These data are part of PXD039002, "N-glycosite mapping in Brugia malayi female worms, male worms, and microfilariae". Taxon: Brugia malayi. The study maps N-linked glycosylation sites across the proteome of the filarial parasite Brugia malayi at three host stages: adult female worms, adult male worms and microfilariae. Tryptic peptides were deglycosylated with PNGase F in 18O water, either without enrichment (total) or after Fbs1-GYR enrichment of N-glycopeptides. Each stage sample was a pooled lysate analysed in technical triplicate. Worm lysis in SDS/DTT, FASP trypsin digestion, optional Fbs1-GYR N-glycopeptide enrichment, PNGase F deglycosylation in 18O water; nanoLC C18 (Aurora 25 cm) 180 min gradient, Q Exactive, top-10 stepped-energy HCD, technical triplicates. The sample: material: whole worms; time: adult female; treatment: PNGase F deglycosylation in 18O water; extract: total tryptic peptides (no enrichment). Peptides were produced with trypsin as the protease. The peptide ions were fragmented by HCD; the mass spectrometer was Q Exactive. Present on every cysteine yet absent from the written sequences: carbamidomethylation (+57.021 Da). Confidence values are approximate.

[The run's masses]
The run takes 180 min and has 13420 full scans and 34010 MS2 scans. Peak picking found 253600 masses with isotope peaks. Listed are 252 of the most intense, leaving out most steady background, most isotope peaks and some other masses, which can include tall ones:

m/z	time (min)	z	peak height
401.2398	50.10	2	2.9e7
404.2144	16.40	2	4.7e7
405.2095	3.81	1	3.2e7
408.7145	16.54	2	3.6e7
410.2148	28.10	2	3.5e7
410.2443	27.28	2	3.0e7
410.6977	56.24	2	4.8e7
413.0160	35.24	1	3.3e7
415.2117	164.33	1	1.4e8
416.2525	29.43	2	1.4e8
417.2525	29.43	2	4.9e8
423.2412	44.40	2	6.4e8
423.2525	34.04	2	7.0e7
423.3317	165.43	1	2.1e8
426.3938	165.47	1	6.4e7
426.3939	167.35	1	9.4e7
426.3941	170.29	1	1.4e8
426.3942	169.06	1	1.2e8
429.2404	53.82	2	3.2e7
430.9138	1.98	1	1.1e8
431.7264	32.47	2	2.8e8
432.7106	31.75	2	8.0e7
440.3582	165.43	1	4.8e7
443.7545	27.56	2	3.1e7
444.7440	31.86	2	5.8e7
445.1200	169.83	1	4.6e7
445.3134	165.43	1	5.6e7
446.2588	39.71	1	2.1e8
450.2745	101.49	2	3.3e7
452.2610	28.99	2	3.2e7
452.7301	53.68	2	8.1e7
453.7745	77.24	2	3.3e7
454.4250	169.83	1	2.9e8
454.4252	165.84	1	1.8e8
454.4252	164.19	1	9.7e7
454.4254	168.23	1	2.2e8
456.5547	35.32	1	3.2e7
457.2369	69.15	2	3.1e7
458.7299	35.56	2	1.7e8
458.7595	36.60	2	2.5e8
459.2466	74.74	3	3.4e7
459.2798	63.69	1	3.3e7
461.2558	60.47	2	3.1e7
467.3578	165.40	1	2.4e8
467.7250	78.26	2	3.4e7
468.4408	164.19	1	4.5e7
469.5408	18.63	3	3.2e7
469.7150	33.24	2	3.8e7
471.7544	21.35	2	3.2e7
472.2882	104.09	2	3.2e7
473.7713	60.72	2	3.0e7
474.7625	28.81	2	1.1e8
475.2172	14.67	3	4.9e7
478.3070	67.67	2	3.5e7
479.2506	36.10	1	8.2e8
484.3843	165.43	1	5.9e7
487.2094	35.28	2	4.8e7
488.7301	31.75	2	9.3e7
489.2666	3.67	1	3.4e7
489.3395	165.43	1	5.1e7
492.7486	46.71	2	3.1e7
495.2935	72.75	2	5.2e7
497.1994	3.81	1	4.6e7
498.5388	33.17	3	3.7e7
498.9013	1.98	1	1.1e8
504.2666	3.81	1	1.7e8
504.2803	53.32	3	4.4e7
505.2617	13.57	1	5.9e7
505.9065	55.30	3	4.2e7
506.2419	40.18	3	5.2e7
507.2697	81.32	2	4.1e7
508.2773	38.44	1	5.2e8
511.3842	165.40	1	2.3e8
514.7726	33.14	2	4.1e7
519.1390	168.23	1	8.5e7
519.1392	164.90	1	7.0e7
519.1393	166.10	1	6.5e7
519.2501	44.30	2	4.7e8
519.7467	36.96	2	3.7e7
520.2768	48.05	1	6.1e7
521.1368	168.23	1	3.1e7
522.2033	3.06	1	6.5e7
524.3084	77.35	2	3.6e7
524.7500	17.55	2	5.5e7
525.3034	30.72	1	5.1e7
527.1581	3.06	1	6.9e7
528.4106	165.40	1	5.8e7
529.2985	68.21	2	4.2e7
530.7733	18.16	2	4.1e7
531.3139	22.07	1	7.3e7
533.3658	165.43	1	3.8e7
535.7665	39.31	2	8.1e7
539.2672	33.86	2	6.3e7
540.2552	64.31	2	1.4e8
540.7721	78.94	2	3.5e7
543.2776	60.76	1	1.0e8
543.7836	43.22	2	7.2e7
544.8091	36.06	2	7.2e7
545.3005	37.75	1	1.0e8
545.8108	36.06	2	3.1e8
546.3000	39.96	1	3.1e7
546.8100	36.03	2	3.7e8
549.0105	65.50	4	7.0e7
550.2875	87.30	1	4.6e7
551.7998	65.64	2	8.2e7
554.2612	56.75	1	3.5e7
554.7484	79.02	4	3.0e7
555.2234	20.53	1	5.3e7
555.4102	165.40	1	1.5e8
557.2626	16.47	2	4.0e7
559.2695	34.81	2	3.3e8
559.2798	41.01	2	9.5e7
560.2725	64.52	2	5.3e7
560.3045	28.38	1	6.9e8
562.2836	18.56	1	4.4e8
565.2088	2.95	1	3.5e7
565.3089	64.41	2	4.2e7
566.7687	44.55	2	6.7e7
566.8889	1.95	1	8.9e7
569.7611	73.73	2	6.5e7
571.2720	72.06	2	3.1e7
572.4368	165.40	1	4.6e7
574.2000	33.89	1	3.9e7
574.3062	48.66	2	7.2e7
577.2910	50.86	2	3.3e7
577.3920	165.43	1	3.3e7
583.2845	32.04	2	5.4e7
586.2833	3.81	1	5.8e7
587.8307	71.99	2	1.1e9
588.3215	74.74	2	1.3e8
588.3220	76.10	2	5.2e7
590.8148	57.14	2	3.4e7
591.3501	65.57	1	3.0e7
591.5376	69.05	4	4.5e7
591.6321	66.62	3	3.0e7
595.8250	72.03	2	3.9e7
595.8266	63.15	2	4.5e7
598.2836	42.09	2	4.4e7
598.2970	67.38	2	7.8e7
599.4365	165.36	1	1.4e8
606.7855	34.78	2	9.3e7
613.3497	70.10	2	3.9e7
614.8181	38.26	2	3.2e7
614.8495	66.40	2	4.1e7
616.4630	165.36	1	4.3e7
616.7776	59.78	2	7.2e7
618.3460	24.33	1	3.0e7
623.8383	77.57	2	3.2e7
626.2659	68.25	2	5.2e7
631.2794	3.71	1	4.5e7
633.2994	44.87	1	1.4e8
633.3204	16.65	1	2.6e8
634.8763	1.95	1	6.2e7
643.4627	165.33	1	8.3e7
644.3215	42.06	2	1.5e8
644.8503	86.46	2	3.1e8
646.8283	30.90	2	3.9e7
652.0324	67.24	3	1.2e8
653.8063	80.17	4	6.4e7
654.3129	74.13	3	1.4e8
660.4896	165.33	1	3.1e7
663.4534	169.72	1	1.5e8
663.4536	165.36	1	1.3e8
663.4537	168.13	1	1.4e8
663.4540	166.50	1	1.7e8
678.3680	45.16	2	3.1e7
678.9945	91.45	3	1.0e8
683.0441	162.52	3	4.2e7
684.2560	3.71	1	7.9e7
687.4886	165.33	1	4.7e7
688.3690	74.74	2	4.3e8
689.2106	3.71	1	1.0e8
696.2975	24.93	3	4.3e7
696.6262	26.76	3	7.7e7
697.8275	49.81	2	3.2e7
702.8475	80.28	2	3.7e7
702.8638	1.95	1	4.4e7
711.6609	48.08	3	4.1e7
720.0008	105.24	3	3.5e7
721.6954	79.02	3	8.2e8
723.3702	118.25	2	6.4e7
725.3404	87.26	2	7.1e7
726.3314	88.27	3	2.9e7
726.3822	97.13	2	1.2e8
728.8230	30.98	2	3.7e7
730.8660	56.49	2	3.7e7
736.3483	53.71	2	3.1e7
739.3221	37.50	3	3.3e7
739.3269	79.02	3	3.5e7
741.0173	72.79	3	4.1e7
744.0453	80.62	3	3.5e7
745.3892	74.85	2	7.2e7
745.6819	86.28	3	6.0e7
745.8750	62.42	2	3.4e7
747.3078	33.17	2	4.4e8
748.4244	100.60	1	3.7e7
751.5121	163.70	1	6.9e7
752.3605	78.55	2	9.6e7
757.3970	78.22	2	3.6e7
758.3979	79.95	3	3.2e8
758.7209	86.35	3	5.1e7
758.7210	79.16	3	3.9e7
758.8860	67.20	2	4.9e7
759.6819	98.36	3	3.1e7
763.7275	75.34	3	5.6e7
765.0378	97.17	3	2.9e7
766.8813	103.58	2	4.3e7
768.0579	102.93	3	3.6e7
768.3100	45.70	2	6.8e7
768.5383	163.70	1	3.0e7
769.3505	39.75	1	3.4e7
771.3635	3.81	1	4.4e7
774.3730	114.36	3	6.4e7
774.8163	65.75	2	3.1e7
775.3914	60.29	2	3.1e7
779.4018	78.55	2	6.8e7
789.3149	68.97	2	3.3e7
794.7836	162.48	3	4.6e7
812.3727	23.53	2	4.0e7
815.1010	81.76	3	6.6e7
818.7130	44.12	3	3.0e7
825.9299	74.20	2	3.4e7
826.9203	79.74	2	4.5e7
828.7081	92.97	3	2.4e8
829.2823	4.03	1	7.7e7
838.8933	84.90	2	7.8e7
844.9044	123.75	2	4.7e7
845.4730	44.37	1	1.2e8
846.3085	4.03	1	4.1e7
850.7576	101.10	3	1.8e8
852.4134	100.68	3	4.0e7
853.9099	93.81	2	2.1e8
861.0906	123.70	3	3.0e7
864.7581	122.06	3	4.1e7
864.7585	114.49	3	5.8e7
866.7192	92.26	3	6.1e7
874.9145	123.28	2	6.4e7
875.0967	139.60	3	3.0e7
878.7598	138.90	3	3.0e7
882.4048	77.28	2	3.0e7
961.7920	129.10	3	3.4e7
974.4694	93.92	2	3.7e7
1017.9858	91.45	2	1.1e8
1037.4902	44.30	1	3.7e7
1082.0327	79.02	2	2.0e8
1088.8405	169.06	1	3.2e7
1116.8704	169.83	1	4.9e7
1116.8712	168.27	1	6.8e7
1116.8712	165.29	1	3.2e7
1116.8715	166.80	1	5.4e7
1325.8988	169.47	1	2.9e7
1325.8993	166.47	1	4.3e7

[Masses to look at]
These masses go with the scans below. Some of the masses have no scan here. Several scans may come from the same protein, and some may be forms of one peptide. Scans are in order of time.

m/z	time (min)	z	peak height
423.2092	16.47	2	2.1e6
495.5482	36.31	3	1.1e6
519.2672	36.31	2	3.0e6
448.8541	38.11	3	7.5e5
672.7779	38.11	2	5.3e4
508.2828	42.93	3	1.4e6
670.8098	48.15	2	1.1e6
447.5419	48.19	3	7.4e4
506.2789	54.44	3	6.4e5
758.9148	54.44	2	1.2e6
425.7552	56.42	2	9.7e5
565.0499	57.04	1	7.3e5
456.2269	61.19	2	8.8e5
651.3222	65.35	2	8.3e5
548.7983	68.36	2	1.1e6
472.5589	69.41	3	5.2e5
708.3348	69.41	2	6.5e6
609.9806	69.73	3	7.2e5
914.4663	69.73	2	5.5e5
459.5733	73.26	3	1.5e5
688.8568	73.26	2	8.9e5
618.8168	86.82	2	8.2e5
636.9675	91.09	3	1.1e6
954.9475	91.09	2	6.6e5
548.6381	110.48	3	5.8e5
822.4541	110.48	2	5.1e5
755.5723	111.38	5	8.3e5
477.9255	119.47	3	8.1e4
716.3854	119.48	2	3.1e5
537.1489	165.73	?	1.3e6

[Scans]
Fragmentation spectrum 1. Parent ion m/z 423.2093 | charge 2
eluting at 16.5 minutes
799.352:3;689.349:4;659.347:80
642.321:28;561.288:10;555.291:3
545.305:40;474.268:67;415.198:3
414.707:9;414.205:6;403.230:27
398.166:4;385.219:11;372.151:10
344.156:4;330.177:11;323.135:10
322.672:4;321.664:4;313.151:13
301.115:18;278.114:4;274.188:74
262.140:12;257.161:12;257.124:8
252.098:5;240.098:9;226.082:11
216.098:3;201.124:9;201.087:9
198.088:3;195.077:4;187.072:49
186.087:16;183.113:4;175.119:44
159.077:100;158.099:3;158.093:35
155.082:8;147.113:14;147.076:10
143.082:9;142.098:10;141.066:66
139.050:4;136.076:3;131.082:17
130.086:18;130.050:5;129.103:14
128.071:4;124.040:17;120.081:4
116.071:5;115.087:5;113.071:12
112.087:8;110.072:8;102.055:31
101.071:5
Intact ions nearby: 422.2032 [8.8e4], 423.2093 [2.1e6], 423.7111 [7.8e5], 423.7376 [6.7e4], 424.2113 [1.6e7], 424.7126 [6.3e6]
What each peak is:
- 175.119: y1 +R
- 274.188: y2 +V
- 403.230: y3 +E
- 474.268: y4 +A
- 545.305: y5 +A
- 659.347: y6 +N
- 330.177: y6++
- 187.072: b2 +GE
- 301.115: b3 +N
- 372.151: b4 +A
- 158.093: y1-NH3
- 257.161: y2-NH3
- 385.219: y3-H2O
- 642.321: y6-NH3
- 321.664: y6-NH3++
- 159.077: a2
- 344.156: a4
- 414.205: parent-H2O++
- 115.087: int AA-CO
- 143.082: int AA
- 186.087: int NA
- 201.087: int AE
- 257.124: int NAA
- 102.055: imm. E
- 112.087: imm. R-NH3
Putative IDs:
  GENAAEVR	firm, 99%
Protein: Profilin (Bm3826, A0A0I9N6P9)

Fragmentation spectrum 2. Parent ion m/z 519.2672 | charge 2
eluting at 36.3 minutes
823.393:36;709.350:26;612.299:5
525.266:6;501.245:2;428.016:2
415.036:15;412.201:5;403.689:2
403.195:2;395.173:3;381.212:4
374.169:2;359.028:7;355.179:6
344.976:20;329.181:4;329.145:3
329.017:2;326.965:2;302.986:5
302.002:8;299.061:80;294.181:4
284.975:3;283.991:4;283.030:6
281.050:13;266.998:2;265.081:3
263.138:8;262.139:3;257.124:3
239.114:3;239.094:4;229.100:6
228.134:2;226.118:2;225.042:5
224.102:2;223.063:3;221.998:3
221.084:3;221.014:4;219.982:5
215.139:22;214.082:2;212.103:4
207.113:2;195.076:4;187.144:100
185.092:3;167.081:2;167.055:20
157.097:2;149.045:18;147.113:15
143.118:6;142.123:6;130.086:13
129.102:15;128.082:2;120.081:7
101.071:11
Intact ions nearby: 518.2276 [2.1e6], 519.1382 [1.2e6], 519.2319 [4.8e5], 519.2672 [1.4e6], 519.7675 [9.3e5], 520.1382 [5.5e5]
What each peak is:
- 147.113: y1 +K
- 294.181: y2 +F
- 381.212: y3 +S
- 525.266: y5 +GS
- 263.138: y5++
- 612.299: y6 +S
- 709.350: y7 +P
- 355.179: y7++
- 823.393: y8 +N
- 412.201: y8++
- 215.139: b2 +TI
- 329.181: b3 +N
- 129.102: y1-H2O
- 130.086: y1-NH3
- 403.195: y8-H2O++
- 403.689: y8-NH3++
- 187.144: a2
- 157.097: int PS-CO
- 167.081: int PS-H2O
- 185.092: int PS
- 212.103: int NP
- 228.134: int IN
- 329.145: int PSGS
- 120.081: imm. F
Putative IDs:
  TINPSGSSFK	firm, 99%
Protein: Bm9133 (Bm9133, A0A0J9XLH0)

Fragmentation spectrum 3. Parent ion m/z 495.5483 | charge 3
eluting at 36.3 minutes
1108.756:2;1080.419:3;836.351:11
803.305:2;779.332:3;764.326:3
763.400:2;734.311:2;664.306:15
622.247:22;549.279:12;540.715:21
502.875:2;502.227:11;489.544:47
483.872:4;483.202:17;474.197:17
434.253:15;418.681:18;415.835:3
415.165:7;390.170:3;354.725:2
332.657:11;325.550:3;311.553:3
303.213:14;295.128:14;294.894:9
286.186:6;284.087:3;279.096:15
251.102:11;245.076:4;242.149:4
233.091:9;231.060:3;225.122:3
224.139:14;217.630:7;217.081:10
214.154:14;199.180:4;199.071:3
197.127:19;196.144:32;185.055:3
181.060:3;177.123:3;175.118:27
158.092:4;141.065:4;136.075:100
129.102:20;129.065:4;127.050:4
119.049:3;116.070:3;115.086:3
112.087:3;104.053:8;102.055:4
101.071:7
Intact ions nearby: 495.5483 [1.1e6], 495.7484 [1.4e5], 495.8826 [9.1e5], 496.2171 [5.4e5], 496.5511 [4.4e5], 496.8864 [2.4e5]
What each peak is:
- 175.118: y1 +R
- 303.213: y2 +K
- 434.253: y3 +M
- 217.630: y3++
- 549.279: y4 +D
- 664.306: y5 +D
- 332.657: y5++
- 779.332: y6 +D
- 390.170: y6++
- 836.351: y7 +G
- 418.681: y7++
- 483.202: y8++ +E
- 1080.419: y9 +D
- 540.715: y9++
- 622.247: y10++ +Y
- 415.165: y10+++
- 242.149: b2 +QL
- 158.092: y1-NH3
- 286.186: y2-NH3
- 474.197: y8-H2O++
- 224.139: b2-H2O
- 225.122: b2-NH3
- 502.227: b4-H2O
- 101.071: a1
- 214.154: a2
- 489.544: parent-H2O+++
- 217.081: int DE-CO
- 231.060: int DD
- 245.076: int DE
- 251.102: int YD-CO
- 279.096: int YD
- 102.055: imm. E
- 104.053: imm. M
- 112.087: imm. R-NH3
- 136.075: imm. Y
Putative IDs:
  QLYDEGDDDMKR	firm, 99%
Protein: Bm9133 (Bm9133, A0A0J9XLH0)

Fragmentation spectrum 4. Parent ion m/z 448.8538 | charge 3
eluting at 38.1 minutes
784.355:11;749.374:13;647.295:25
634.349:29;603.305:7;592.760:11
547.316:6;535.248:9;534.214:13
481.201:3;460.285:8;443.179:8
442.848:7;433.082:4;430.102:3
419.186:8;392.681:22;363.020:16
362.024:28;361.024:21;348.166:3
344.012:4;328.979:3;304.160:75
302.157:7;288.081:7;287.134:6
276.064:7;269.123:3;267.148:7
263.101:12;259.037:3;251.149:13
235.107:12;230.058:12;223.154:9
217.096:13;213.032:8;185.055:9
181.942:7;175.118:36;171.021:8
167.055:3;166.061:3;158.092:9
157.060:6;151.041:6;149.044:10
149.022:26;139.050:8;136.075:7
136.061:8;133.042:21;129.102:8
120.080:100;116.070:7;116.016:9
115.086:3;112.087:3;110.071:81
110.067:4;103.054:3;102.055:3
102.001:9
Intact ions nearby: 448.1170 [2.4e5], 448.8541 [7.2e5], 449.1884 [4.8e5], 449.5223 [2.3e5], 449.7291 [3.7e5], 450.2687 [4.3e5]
What each peak is:
- 175.118: y1 +R
- 304.160: y2 +E
- 419.186: y3 +D
- 534.214: y4 +D
- 647.295: y5 +L
- 784.355: y6 +H
- 392.681: y6++
- 535.248: y9++ +GDL
- 592.760: y10++ +D
- 276.064: b2 +CD
- 158.092: y1-NH3
- 287.134: y2-NH3
- 430.102: b4-H2O
- 133.042: a1
- 442.848: parent-H2O+++
- 443.179: parent-NH3+++
- 223.154: int LH-CO
- 251.149: int LH
- 288.081: int DGD
- 481.201: int HLDD
- 102.055: imm. E
- 110.071: imm. H
- 112.087: imm. R-NH3
Putative IDs:
  CDGDLHLDDER	firm, 99%
Protein: Vitellogenin domain-containing protein (Bm14109, A0A4E9FEZ1)

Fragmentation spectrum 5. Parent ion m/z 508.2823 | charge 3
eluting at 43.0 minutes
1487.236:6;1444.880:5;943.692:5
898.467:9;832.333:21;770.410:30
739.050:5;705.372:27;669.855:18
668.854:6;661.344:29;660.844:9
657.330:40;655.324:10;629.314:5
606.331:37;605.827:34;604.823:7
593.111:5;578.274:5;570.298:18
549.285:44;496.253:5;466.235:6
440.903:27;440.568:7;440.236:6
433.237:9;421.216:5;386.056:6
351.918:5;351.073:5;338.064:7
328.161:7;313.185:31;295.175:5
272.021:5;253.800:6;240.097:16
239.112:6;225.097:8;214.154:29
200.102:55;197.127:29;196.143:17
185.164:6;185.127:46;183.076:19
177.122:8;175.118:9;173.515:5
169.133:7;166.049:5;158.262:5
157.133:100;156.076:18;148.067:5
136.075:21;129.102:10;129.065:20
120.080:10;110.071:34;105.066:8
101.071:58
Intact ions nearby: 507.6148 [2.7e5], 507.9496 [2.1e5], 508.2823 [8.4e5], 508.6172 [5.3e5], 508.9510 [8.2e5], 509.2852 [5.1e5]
What each peak is:
- 175.118: y1 +R
- 655.324: y5
- 328.161: y5++
- 604.823: y10++
- 668.854: y11++ +Q
- 185.127: b2 +LA
- 313.185: b3 +Q
- 295.175: b3-H2O
- 157.133: a2
- 466.235: int QISH
- 101.071: imm. Q
- 110.071: imm. H
Putative IDs:
  LAQIAQQISHQQR via the M+2 peak	speculative, 20%
  AQLTEIRKSSFSR	speculative, 15%
  anything else	fair, 65%
Another sequence also explains some of the peaks.
Protein: Vitellogenin domain-containing protein (Bm14109, A0A4E9FEZ1), if the peptide is right

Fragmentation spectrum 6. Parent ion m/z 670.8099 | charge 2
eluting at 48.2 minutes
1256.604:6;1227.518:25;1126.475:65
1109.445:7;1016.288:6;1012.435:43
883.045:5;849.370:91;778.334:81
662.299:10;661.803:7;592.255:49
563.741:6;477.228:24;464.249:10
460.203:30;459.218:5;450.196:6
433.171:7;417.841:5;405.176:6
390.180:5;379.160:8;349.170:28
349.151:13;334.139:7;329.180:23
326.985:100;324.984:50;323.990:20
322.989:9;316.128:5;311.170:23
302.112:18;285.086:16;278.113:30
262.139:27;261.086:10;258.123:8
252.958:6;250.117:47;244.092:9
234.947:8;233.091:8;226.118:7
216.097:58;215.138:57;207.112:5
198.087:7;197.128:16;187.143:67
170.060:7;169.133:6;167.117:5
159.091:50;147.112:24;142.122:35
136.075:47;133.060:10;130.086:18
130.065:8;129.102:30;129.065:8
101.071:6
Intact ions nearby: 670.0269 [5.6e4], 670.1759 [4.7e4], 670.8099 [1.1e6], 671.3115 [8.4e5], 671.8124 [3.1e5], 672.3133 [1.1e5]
What each peak is:
- 147.112: y1 +K
- 262.139: y2 +D
- 349.170: y3 +S
- 477.228: y4 +Q
- 592.255: y5 +D
- 778.334: y6 +W
- 849.370: y7 +A
- 1012.435: y8 +Y
- 1126.475: y9 +N
- 563.741: y9++
- 1227.518: y10 +T
- 215.138: b2 +IT
- 329.180: b3 +N
- 129.102: y1-H2O
- 130.086: y1-NH3
- 459.218: y4-H2O
- 460.203: y4-NH3
- 1109.445: y9-NH3
- 197.128: b2-H2O
- 311.170: b3-H2O
- 187.143: a2
- 661.803: parent-H2O++
- 662.299: parent-NH3++
- 198.087: int TN-H2O
- 216.097: int TN
- 244.092: int DQ
- 250.117: int NY-CO
- 258.123: int AW
- 278.113: int NY
- 302.112: int WD
- 349.151: int NYA
- 379.160: int TNY
- 450.196: int TNYA
- 101.071: imm. Q
- 136.075: imm. Y
- 159.091: imm. W
Putative IDs:
  ITNYAWDQSDK	firm, 99%
Protein: Bm9133 (Bm9133, A0A0J9XLH0)

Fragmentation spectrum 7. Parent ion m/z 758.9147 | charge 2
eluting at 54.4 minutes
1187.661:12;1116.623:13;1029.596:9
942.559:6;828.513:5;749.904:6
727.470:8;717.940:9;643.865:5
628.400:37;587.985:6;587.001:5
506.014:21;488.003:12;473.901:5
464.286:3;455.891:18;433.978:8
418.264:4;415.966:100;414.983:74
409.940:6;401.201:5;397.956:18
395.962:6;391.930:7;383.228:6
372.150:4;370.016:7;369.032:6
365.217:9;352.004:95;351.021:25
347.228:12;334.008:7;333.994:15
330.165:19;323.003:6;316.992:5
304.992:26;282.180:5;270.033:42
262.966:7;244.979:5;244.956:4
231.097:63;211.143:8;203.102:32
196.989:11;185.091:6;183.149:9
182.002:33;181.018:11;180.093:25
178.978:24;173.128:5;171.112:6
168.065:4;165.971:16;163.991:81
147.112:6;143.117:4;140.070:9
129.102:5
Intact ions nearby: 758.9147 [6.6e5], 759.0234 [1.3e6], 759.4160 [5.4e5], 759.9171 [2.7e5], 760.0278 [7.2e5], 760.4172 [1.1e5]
What each peak is:
- 147.112: y1 +K
- 347.228: y3 +TV
- 418.264: y4 +A
- 628.400: y6 +PL
- 727.470: y7 +V
- 828.513: y8 +T
- 942.559: y9 +N
- 1029.596: y10 +S
- 1116.623: y11 +S
- 1187.661: y12 +A
- 643.865: y13++ +V
- 231.097: b2 +TE
- 330.165: b3 +V
- 401.201: b4 +A
- 129.102: y1-H2O
- 203.102: a2
- 749.904: parent-H2O++
- 282.180: int PLA
- 383.228: int PLAT
Putative IDs:
  TEVASSNTVPLATVK	firm, 99%
Protein: Bm9133 (Bm9133, A0A0J9XLH0)

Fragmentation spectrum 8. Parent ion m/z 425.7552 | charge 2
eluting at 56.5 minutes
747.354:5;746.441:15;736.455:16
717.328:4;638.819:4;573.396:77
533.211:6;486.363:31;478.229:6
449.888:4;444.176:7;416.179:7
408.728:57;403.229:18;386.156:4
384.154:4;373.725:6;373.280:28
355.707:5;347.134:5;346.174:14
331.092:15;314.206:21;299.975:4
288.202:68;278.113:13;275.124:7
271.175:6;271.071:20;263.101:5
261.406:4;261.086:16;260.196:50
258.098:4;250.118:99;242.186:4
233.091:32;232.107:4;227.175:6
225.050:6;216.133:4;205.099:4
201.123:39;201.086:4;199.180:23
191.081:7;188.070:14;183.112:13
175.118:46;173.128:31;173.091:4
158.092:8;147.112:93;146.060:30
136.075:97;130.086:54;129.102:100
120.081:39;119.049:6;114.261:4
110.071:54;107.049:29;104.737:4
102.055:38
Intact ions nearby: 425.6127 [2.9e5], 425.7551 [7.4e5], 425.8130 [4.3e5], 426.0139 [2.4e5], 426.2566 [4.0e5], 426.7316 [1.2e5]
What each peak is:
- 147.112: y1 +K
- 260.196: y2 +I
- 373.280: y3 +I
- 486.363: y4 +L
- 573.396: y5 +S
- 736.455: y6 +Y
- 278.113: b2 +NY
- 478.229: b4 +SL
- 129.102: y1-H2O
- 130.086: y1-NH3
- 242.186: y2-H2O
- 261.086: b2-NH3
- 347.134: b3-H2O
- 250.118: a2
- 173.128: int SL-CO
- 183.112: int SL-H2O
- 199.180: int LI-CO
- 201.123: int SL
- 227.175: int LI
- 314.206: int SLI
- 136.075: imm. Y
Putative IDs:
  NYSLIIK	firm, 99%
Protein: Bm9133 (Bm9133, A0A0J9XLH0)

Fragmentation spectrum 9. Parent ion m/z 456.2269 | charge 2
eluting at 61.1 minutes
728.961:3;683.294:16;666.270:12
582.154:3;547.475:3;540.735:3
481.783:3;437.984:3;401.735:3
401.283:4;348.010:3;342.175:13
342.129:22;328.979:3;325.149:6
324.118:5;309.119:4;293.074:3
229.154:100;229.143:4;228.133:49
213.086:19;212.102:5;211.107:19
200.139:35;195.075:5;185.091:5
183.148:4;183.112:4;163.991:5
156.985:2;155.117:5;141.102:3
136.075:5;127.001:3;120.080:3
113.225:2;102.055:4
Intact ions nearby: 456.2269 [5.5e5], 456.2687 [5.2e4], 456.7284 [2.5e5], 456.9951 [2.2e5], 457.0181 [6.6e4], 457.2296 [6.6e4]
What each peak is:
- 229.154: y2 +PL
- 228.133: b2 +NL
- 342.175: b3 +N
- 683.294: b6 +PDE
- 211.107: b2-NH3
- 325.149: b3-NH3
- 666.270: b6-NH3
- 200.139: a2
- 185.091: int PD-CO
- 212.102: int NP
- 213.086: int PD
- 324.118: int PDE-H2O
- 342.129: int PDE
- 102.055: imm. E
Putative IDs:
  NLNPDEPL	good, 85%
  anything else	speculative, 15%
Protein: Bm9133 (Bm9133, A0A0J9XLH0)

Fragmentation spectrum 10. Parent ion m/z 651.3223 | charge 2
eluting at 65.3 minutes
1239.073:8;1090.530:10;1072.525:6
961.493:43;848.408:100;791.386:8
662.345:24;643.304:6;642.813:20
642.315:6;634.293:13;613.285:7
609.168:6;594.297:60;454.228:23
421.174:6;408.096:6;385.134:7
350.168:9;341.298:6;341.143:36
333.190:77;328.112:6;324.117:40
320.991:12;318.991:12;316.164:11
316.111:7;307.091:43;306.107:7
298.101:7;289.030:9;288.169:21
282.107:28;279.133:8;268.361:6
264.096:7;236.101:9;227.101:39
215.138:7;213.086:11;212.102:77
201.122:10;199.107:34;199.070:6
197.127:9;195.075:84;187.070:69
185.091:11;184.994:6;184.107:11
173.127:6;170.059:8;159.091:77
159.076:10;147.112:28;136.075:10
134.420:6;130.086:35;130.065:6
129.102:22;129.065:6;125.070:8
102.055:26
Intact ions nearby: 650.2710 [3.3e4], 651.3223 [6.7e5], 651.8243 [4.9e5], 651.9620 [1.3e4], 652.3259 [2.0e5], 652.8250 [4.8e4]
What each peak is:
- 147.112: y1 +K
- 333.190: y2 +W
- 662.345: y5 +ESI
- 791.386: y6 +E
- 848.408: y7 +G
- 961.493: y8 +I
- 1090.530: y9 +E
- 594.297: y10++ +P
- 212.102: b2 +NP
- 341.143: b3 +E
- 454.228: b4 +I
- 129.102: y1-H2O
- 130.086: y1-NH3
- 316.164: y2-NH3
- 1072.525: y9-H2O
- 195.075: b2-NH3
- 324.117: b3-NH3
- 184.107: a2
- 642.315: parent-H2O++
- 159.076: int GE-CO
- 173.127: int SI-CO
- 187.070: int GE
- 199.107: int PE-CO
- 201.122: int SI
- 227.101: int PE
- 298.101: int GEE-H2O
- 316.111: int GEE
- 102.055: imm. E
- 159.091: imm. W
Putative IDs:
  NPEIGEESIWK	firm, 99%
Protein: Elongation factor Tu, mitochondrial (Bma-tufm-1, A0A4E9F3W6)

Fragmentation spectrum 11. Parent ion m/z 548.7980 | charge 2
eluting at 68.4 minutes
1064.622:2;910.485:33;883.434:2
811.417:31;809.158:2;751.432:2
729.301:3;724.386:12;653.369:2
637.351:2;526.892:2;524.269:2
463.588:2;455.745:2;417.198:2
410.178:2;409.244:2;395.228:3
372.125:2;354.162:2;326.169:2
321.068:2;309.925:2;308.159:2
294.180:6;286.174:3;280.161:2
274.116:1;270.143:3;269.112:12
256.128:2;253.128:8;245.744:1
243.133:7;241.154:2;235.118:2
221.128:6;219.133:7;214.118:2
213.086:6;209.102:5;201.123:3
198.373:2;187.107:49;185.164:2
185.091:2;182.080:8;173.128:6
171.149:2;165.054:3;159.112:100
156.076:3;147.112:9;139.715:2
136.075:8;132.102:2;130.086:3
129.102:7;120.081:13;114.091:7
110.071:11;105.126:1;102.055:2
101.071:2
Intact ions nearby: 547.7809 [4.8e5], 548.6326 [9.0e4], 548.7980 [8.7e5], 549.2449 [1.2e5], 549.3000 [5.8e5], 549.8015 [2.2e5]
What each peak is:
- 147.112: y1 +K
- 294.180: y2 +F
- 395.228: y3 +T
- 524.269: y4 +E
- 637.351: y5 +L
- 724.386: y6 +S
- 811.417: y7 +S
- 910.485: y8 +V
- 455.745: y8++
- 187.107: b2 +SV
- 286.174: b3 +V
- 129.102: y1-H2O
- 130.086: y1-NH3
- 159.112: a2
- 173.128: int SL-CO
- 201.123: int SL
- 243.133: int LE
- 417.198: int SSLE
- 102.055: imm. E
- 120.081: imm. F
Putative IDs:
  SVVSSLETFK	firm, 99%
Protein: Elongation factor Tu, mitochondrial (Bma-tufm-1, A0A4E9F3W6)

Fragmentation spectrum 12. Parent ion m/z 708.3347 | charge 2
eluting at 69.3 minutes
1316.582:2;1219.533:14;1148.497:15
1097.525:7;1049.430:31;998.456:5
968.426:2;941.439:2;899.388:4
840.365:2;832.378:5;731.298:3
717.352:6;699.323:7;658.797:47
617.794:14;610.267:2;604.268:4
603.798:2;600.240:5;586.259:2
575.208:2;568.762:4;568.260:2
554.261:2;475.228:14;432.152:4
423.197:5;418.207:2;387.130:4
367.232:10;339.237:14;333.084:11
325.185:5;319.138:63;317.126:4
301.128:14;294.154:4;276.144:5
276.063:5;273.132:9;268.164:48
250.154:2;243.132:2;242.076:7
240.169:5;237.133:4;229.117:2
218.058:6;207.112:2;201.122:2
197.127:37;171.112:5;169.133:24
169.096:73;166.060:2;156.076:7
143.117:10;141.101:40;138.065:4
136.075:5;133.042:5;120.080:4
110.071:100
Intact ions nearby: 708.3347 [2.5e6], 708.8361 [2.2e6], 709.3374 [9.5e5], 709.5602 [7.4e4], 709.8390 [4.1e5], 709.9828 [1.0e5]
What each peak is:
- 319.138: y2 +HY
- 418.207: y3 +V
- 475.228: y4 +G
- 604.268: y5 +E
- 717.352: y6 +L
- 832.378: y7 +D
- 1049.430: y9 +GC
- 1148.497: y10 +V
- 1219.533: y11 +A
- 610.267: y11++
- 1316.582: y12 +P
- 658.797: y12++
- 197.127: b2 +VP
- 268.164: b3 +A
- 367.232: b4 +V
- 941.439: b9
- 998.456: b10 +G
- 1097.525: b11 +V
- 617.794: b12++ +H
- 301.128: y2-H2O
- 586.259: y5-H2O
- 250.154: b3-H2O
- 169.133: a2
- 240.169: a3
- 339.237: a4
- 699.323: parent-H2O++
- 141.101: int PA-CO
- 143.117: int AV-CO
- 169.096: int PA
- 171.112: int AV
- 201.122: int DL-CO
- 218.058: int GC
- 229.117: int DL
- 237.133: int VH
- 243.132: int LE
- 276.063: int CD
- 294.154: int GVH
- 317.126: int VGC
- 325.185: int PAVG
- 333.084: int GCD
- 423.197: int EGVH
- 432.152: int VGCD
- 600.240: int PAVGCD
- 110.071: imm. H
- 133.042: imm. C(cam)
- 136.075: imm. Y
Putative IDs:
  VPAVGCDLEGVHY	firm, 99%
Protein: Profilin (Bm3826, A0A0I9N6P9)

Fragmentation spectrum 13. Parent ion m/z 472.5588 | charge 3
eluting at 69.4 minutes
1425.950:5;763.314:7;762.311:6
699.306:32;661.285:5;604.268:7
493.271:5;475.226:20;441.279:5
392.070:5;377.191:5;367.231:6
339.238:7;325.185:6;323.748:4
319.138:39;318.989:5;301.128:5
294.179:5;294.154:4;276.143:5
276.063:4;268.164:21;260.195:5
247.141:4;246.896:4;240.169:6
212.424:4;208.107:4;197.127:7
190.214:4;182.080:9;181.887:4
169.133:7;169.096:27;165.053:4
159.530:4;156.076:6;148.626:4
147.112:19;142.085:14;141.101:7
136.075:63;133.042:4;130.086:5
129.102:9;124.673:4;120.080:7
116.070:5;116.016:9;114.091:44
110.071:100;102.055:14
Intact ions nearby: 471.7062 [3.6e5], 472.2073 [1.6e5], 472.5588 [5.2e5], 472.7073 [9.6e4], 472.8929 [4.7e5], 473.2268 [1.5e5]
Same neutral mass as scan 12, in a different charge state and at about the same time. Shared peaks include scan 12's b2, b3, b4, y2, y4 and y5.
What each peak is:
- 182.080: y1 +Y
- 319.138: y2 +H
- 475.226: y4 +GV
- 604.268: y5 +E
- 197.127: b2 +VP
- 268.164: b3 +A
- 367.231: b4 +V
- 699.306: b7 +GCD
- 301.128: y2-H2O
- 169.133: a2
- 240.169: a3
- 339.238: a4
- 141.101: int PA-CO
- 169.096: int PA
- 276.063: int CD
- 294.154: int GVH
- 325.185: int PAVG
- 102.055: imm. E
- 110.071: imm. H
- 133.042: imm. C(cam)
- 136.075: imm. Y
Putative IDs:
  VPAVGCDLEGVHY	firm, 99%
Protein: Profilin (Bm3826, A0A0I9N6P9)

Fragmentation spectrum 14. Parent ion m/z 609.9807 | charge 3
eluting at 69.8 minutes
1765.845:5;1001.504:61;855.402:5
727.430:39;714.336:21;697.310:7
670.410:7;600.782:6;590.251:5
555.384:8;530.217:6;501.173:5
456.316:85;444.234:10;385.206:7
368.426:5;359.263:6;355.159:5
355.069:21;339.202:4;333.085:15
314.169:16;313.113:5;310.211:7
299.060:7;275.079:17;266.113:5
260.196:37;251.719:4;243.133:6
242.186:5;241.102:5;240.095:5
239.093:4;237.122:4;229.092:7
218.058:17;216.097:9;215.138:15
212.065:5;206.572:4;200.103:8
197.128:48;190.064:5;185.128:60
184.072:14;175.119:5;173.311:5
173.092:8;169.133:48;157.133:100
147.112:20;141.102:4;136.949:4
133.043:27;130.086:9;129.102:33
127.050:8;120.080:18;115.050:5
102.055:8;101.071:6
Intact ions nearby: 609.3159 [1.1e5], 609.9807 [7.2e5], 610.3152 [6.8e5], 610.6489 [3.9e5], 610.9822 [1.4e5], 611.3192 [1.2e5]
What each peak is:
- 147.112: y1 +K
- 260.196: y2 +L
- 359.263: y3 +V
- 456.316: y4 +P
- 555.384: y5 +V
- 670.410: y6 +D
- 727.430: y7 +G
- 444.234: y8++ +C
- 1001.504: y10 +GG
- 185.128: b2 +AL
- 314.169: b3 +E
- 385.206: b4 +A
- 714.336: b7 +TNN
- 129.102: y1-H2O
- 130.086: y1-NH3
- 242.186: y2-H2O
- 697.310: b7-NH3
- 157.133: a2
- 115.050: int GG
- 169.133: int VP-CO
- 173.092: int AT
- 190.064: int GC-CO
- 197.128: int VP
- 215.138: int LE-CO
- 216.097: int TN
- 218.058: int GC
- 229.092: int NN
- 243.133: int LE
- 275.079: int GGC
- 310.211: int PVL
- 333.085: int CGD
- 102.055: imm. E
- 133.043: imm. C(cam)
Putative IDs:
  ALEATNNIGGCGDVPVLK	firm, 99%
Protein: Bm9133 (Bm9133, A0A0J9XLH0)

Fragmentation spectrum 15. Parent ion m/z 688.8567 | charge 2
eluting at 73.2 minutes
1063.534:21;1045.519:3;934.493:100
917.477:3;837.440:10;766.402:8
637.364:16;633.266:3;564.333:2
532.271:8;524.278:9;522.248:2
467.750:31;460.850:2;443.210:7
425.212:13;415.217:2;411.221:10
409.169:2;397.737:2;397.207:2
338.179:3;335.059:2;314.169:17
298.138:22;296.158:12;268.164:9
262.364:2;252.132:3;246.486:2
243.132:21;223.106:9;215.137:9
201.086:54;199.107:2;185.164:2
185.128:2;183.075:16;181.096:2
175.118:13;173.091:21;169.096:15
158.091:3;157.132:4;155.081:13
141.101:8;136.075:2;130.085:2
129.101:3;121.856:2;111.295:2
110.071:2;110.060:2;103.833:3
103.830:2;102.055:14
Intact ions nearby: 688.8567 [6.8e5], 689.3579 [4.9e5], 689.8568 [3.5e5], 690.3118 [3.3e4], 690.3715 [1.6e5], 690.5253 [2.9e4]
What each peak is:
- 175.118: y1 +R
- 338.179: y2 +Y
- 425.212: y3 +S
- 524.278: y4 +V
- 637.364: y5 +L
- 766.402: y6 +E
- 837.440: y7 +A
- 934.493: y8 +P
- 467.750: y8++
- 1063.534: y9 +E
- 532.271: y9++
- 201.086: b2 +EA
- 314.169: b3 +I
- 443.210: b4 +E
- 158.091: y1-NH3
- 1045.519: y9-H2O
- 183.075: b2-H2O
- 296.158: b3-H2O
- 522.248: b5-H2O
- 102.055: a1
- 173.091: a2
- 415.217: a4
- 141.101: int PA-CO
- 157.132: int AI-CO
- 169.096: int PA
- 185.128: int AI
- 215.137: int IE-CO
- 243.132: int IE
- 298.138: int EPA
- 411.221: int AIEP
- 136.075: imm. Y
Putative IDs:
  EAIEPAELVSYR	firm, 99%
Protein: Vitellogenin domain-containing protein (Bm14109, A0A4E9FEZ1)

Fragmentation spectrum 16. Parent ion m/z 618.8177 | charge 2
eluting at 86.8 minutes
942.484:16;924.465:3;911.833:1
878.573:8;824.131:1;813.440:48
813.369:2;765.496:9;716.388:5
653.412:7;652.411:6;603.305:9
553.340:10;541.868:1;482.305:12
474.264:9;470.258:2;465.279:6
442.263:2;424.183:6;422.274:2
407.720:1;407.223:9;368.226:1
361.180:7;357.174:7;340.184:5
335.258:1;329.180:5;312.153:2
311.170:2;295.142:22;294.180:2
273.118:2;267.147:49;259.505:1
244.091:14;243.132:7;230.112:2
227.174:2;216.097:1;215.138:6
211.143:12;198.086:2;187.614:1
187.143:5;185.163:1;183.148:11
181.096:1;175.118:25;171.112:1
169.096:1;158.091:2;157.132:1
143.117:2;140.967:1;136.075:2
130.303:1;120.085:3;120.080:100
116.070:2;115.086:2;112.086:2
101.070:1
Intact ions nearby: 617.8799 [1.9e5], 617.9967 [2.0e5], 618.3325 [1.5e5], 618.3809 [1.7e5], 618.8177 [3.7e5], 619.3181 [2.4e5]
What each peak is:
- 175.118: y1 +R
- 361.180: y3 +AD
- 474.264: y4 +I
- 603.305: y5 +E
- 716.388: y6 +L
- 813.440: y7 +P
- 407.223: y7++
- 942.484: y8 +E
- 295.142: b2 +FF
- 424.183: b3 +E
- 158.091: y1-NH3
- 273.118: y2-NH3
- 924.465: y8-H2O
- 267.147: a2
- 183.148: int PL-CO
- 211.143: int PL
- 215.138: int LE-CO
- 243.132: int LE
- 340.184: int EPL
- 112.086: imm. R-NH3
- 120.080: imm. F
Putative IDs:
  FFEPLEIADR	firm, 99%
Protein: BMA-HRPF-1 (Bma-hrpf-1, A0A0K0IW20)
Likely co-fragmented peptide: GDAIILVAPPLR, charge 2, m/z 617.88; its peaks: b3 244.091, b4 357.174, b5 470.258, y4 482.305, y5 553.340, y6 652.411, y7 765.496, y8 878.573

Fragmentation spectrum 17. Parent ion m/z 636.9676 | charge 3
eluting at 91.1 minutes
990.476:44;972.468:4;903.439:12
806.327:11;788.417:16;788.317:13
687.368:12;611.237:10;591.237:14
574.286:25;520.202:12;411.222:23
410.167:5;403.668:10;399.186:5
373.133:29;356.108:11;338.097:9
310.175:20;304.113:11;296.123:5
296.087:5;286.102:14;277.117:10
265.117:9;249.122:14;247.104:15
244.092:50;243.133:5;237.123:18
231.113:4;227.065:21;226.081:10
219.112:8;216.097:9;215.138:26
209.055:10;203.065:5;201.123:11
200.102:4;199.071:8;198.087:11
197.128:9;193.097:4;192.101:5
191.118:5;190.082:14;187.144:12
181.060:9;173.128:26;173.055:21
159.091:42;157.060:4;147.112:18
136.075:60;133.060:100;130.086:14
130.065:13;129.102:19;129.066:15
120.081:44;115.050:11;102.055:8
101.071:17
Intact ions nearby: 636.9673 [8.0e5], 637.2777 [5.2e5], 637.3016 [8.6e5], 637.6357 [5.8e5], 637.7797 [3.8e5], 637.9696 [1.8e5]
What each peak is:
- 147.112: y1 +K
- 310.175: y2 +Y
- 411.222: y3 +T
- 574.286: y4 +Y
- 687.368: y5 +I
- 788.417: y6 +T
- 903.439: y7 +D
- 990.476: y8 +S
- 244.092: b2 +DQ
- 373.133: b3 +E
- 520.202: b4 +F
- 591.237: b5 +A
- 806.327: b7 +QS
- 129.102: y1-H2O
- 130.086: y1-NH3
- 972.468: y8-H2O
- 226.081: b2-H2O
- 227.065: b2-NH3
- 356.108: b3-NH3
- 788.317: b7-H2O
- 216.097: a2
- 173.128: int SL-CO
- 187.144: int TI-CO
- 191.118: int FA-CO
- 197.128: int TI-H2O
- 200.102: int AQ
- 201.123: int SL
- 203.065: int SD
- 215.138: int TI
- 219.112: int FA
- 237.123: int YT-CO
- 249.122: int EF-CO
- 265.117: int YT
- 277.117: int EF
- 286.102: int SDT-H2O
- 304.113: int SDT
- 101.071: imm. Q
- 102.055: imm. E
- 120.081: imm. F
- 136.075: imm. Y
Putative IDs:
  DQEFAQSLSDTIYTYK	firm, 99%
Protein: Vitellogenin domain-containing protein (Bm14109, A0A4E9FEZ1)

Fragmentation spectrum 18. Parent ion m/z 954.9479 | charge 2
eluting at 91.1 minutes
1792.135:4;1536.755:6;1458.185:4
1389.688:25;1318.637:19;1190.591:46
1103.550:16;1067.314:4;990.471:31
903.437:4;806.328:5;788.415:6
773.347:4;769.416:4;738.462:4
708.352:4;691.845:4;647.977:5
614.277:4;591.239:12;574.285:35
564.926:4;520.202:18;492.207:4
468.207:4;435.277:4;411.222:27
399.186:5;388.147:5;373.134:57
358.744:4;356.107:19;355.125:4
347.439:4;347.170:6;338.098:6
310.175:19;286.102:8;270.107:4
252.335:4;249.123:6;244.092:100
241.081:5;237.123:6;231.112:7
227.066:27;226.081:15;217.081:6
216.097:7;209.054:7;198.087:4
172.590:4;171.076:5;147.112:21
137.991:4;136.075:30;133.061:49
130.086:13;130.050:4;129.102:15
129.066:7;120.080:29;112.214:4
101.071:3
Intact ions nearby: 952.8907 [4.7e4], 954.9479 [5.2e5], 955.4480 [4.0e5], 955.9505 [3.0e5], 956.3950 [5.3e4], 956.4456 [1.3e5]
The same neutral mass as scan 17, at another charge and at about the same time. Recurring here: scan 17's b7, y1, y2, y3, y4, y6, y7 and y8.
What each peak is:
- 147.112: y1 +K
- 310.175: y2 +Y
- 411.222: y3 +T
- 574.285: y4 +Y
- 788.415: y6 +TI
- 903.437: y7 +D
- 990.471: y8 +S
- 1103.550: y9 +L
- 1190.591: y10 +S
- 1318.637: y11 +Q
- 1389.688: y12 +A
- 1536.755: y13 +F
- 244.092: b2 +DQ
- 373.134: b3 +E
- 520.202: b4 +F
- 591.239: b5 +A
- 806.328: b7 +QS
- 129.102: y1-H2O
- 130.086: y1-NH3
- 226.081: b2-H2O
- 227.066: b2-NH3
- 355.125: b3-H2O
- 356.107: b3-NH3
- 216.097: a2
- 492.207: a4
- 217.081: int DT
- 347.170: int FAQ
- 101.071: imm. Q
- 120.080: imm. F
- 136.075: imm. Y
Putative IDs:
  DQEFAQSLSDTIYTYK	firm, 99%
Protein: Vitellogenin domain-containing protein (Bm14109, A0A4E9FEZ1)

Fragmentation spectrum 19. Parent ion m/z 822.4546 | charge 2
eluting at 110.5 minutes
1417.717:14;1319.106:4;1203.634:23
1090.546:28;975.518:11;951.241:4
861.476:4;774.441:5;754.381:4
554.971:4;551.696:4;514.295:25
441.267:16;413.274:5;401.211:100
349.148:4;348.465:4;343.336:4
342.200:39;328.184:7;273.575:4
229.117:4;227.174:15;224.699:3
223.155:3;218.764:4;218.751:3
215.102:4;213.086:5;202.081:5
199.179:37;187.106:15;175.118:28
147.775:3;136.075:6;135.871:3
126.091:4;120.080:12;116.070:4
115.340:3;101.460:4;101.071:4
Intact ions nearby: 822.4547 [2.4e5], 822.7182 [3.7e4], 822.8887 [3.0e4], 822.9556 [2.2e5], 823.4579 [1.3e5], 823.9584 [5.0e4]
What each peak is:
- 175.118: y1 +R
- 401.211: y3 +PE
- 514.295: y4 +I
- 774.441: y6 +FI
- 861.476: y7 +S
- 975.518: y8 +N
- 1090.546: y9 +D
- 1203.634: y10 +L
- 1417.717: y12 +DV
- 227.174: b2 +LL
- 342.200: b3 +D
- 441.267: b4 +V
- 199.179: a2
- 413.274: a4
- 187.106: int DV-CO
- 202.081: int NS
- 215.102: int DV
- 229.117: int LD
- 328.184: int LDV
- 349.148: int NSF
- 120.080: imm. F
Putative IDs:
  LLDVLDNSFIIPER	firm, 99%
Protein: Elongation factor Tu, mitochondrial (Bma-tufm-1, A0A4E9F3W6)

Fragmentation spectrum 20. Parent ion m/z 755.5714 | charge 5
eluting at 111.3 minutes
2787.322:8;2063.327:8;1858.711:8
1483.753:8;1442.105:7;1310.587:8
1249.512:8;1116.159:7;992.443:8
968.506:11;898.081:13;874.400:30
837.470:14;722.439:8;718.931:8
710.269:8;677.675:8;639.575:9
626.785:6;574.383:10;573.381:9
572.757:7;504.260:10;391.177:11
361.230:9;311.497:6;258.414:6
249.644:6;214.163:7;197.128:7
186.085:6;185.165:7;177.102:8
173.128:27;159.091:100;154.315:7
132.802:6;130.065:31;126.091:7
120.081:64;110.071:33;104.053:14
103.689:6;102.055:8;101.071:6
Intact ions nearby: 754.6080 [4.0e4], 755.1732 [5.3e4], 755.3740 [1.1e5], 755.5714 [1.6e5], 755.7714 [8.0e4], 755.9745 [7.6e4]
What each peak is:
- 722.439: y6
- 837.470: y7 +D
- 968.506: y8 +M
- 391.177: b3 +FGW
- 504.260: b4 +I
- 1310.587: b23++
- 2787.322: b25-NH3
- 177.102: a2
- 101.071: imm. Q
- 102.055: imm. E
- 104.053: imm. M
- 110.071: imm. H
- 120.081: imm. F
- 159.091: imm. W
Putative IDs:
  FGWIGFGGEGVHHEPLVHYEQNEALMDTLTFIK via the M+2 peak	tentative, 60%
  anything else	tentative, 40%
Protein: Vitellogenin domain-containing protein (Bm14109, A0A4E9FEZ1), if the peptide is right

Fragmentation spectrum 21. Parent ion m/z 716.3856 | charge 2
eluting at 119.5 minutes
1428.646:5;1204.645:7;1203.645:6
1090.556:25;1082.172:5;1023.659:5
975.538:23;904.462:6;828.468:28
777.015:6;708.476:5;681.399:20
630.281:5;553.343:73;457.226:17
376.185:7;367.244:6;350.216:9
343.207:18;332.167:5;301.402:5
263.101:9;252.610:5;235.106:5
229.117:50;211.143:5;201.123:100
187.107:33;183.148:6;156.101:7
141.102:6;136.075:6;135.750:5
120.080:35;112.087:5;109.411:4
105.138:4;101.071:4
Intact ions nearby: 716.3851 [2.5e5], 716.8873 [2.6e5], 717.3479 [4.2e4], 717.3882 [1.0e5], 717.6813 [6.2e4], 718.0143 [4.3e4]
What each peak is:
- 187.107: y2 +PA
- 343.207: y3 +R
- 553.343: y5 +PL
- 681.399: y6 +Q
- 828.468: y7 +F
- 975.538: y8 +F
- 1090.556: y9 +D
- 1203.645: y10 +I
- 229.117: b2 +DI
- 457.226: b4 +ID
- 201.123: a2
- 183.148: int PL-CO
- 211.143: int PL
- 235.106: int DF-CO
- 263.101: int DF
- 367.244: int PLR
- 376.185: int IDF
- 101.071: imm. Q
- 112.087: imm. R-NH3
- 120.080: imm. F
- 1204.645: y10 M+1
Putative IDs:
  DIIDFFQPLRPA	firm, 99%
Protein: BMA-HRPF-1 (Bma-hrpf-1, A0A0K0IW20)

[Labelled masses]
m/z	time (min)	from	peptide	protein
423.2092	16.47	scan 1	GENAAEVR	Profilin (A0A0I9N6P9)
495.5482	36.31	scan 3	QLYDEGDDDMKR	Bm9133 (A0A0J9XLH0)
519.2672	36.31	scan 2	TINPSGSSFK	Bm9133 (A0A0J9XLH0)
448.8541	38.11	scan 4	CDGDLHLDDER	Vitellogenin domain-containing protein (A0A4E9FEZ1)
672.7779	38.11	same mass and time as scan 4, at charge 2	CDGDLHLDDER	Vitellogenin domain-containing protein (A0A4E9FEZ1)
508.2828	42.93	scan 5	LAQIAQQISHQQR via the M+2 peak (only a guess)	Vitellogenin domain-containing protein (A0A4E9FEZ1), if the peptide is right
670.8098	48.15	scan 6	ITNYAWDQSDK	Bm9133 (A0A0J9XLH0)
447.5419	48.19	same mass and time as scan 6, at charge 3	ITNYAWDQSDK	Bm9133 (A0A0J9XLH0)
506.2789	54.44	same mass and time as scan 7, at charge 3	TEVASSNTVPLATVK	Bm9133 (A0A0J9XLH0)
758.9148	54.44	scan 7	TEVASSNTVPLATVK	Bm9133 (A0A0J9XLH0)
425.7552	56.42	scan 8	NYSLIIK	Bm9133 (A0A0J9XLH0)
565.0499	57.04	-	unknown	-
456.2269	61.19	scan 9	NLNPDEPL	Bm9133 (A0A0J9XLH0)
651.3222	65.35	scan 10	NPEIGEESIWK	Bma-tufm-1
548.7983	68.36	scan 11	SVVSSLETFK	Bma-tufm-1
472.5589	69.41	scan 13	VPAVGCDLEGVHY	Profilin (A0A0I9N6P9)
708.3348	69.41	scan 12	VPAVGCDLEGVHY	Profilin (A0A0I9N6P9)
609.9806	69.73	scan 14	ALEATNNIGGCGDVPVLK	Bm9133 (A0A0J9XLH0)
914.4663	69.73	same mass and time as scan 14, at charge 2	ALEATNNIGGCGDVPVLK	Bm9133 (A0A0J9XLH0)
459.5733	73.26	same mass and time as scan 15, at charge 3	EAIEPAELVSYR	Vitellogenin domain-containing protein (A0A4E9FEZ1)
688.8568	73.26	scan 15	EAIEPAELVSYR	Vitellogenin domain-containing protein (A0A4E9FEZ1)
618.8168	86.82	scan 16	FFEPLEIADR	Bma-hrpf-1
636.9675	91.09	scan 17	DQEFAQSLSDTIYTYK	Vitellogenin domain-containing protein (A0A4E9FEZ1)
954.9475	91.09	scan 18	DQEFAQSLSDTIYTYK	Vitellogenin domain-containing protein (A0A4E9FEZ1)
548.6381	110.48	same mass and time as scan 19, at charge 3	LLDVLDNSFIIPER	Bma-tufm-1
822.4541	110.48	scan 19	LLDVLDNSFIIPER	Bma-tufm-1
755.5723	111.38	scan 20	FGWIGFGGEGVHHEPLVHYEQNEALMDTLTFIK via the M+2 peak (uncertain)	Vitellogenin domain-containing protein (A0A4E9FEZ1), if the peptide is right
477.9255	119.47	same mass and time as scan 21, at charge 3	DIIDFFQPLRPA	Bma-hrpf-1
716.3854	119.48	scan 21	DIIDFFQPLRPA	Bma-hrpf-1
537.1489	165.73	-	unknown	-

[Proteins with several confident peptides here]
- Scans 1, 12 and 13: 2 peptides of Profilin (Bm3826, A0A0I9N6P9). These scans cover residues 68-80 and 115-122 of its 137 residues.
- Scans 2, 3, 6, 7, 8, 9 and 14: 7 peptides of Bm9133 (Bm9133, A0A0J9XLH0). These scans cover residues 43-60, 64-89, 128-134, 139-148, 200-211 and 225-232 of its 232 residues.
- Scans 4, 15, 17 and 18: 3 peptides of Vitellogenin domain-containing protein (Bm14109, A0A4E9FEZ1). These scans cover residues 2565-2580, 2846-2856 and 3097-3108 of its 3125 residues. Scans 5 and 20 may belong here too.
- Scans 10, 11 and 19: 3 peptides of Elongation factor Tu, mitochondrial (Bma-tufm-1, A0A4E9F3W6). These scans cover residues 228-252 and 302-311 of its 502 residues.
- Scans 16 and 21: 2 peptides of BMA-HRPF-1 (Bma-hrpf-1, A0A0K0IW20). These scans cover residues 129-138 and 309-320 of its 369 residues.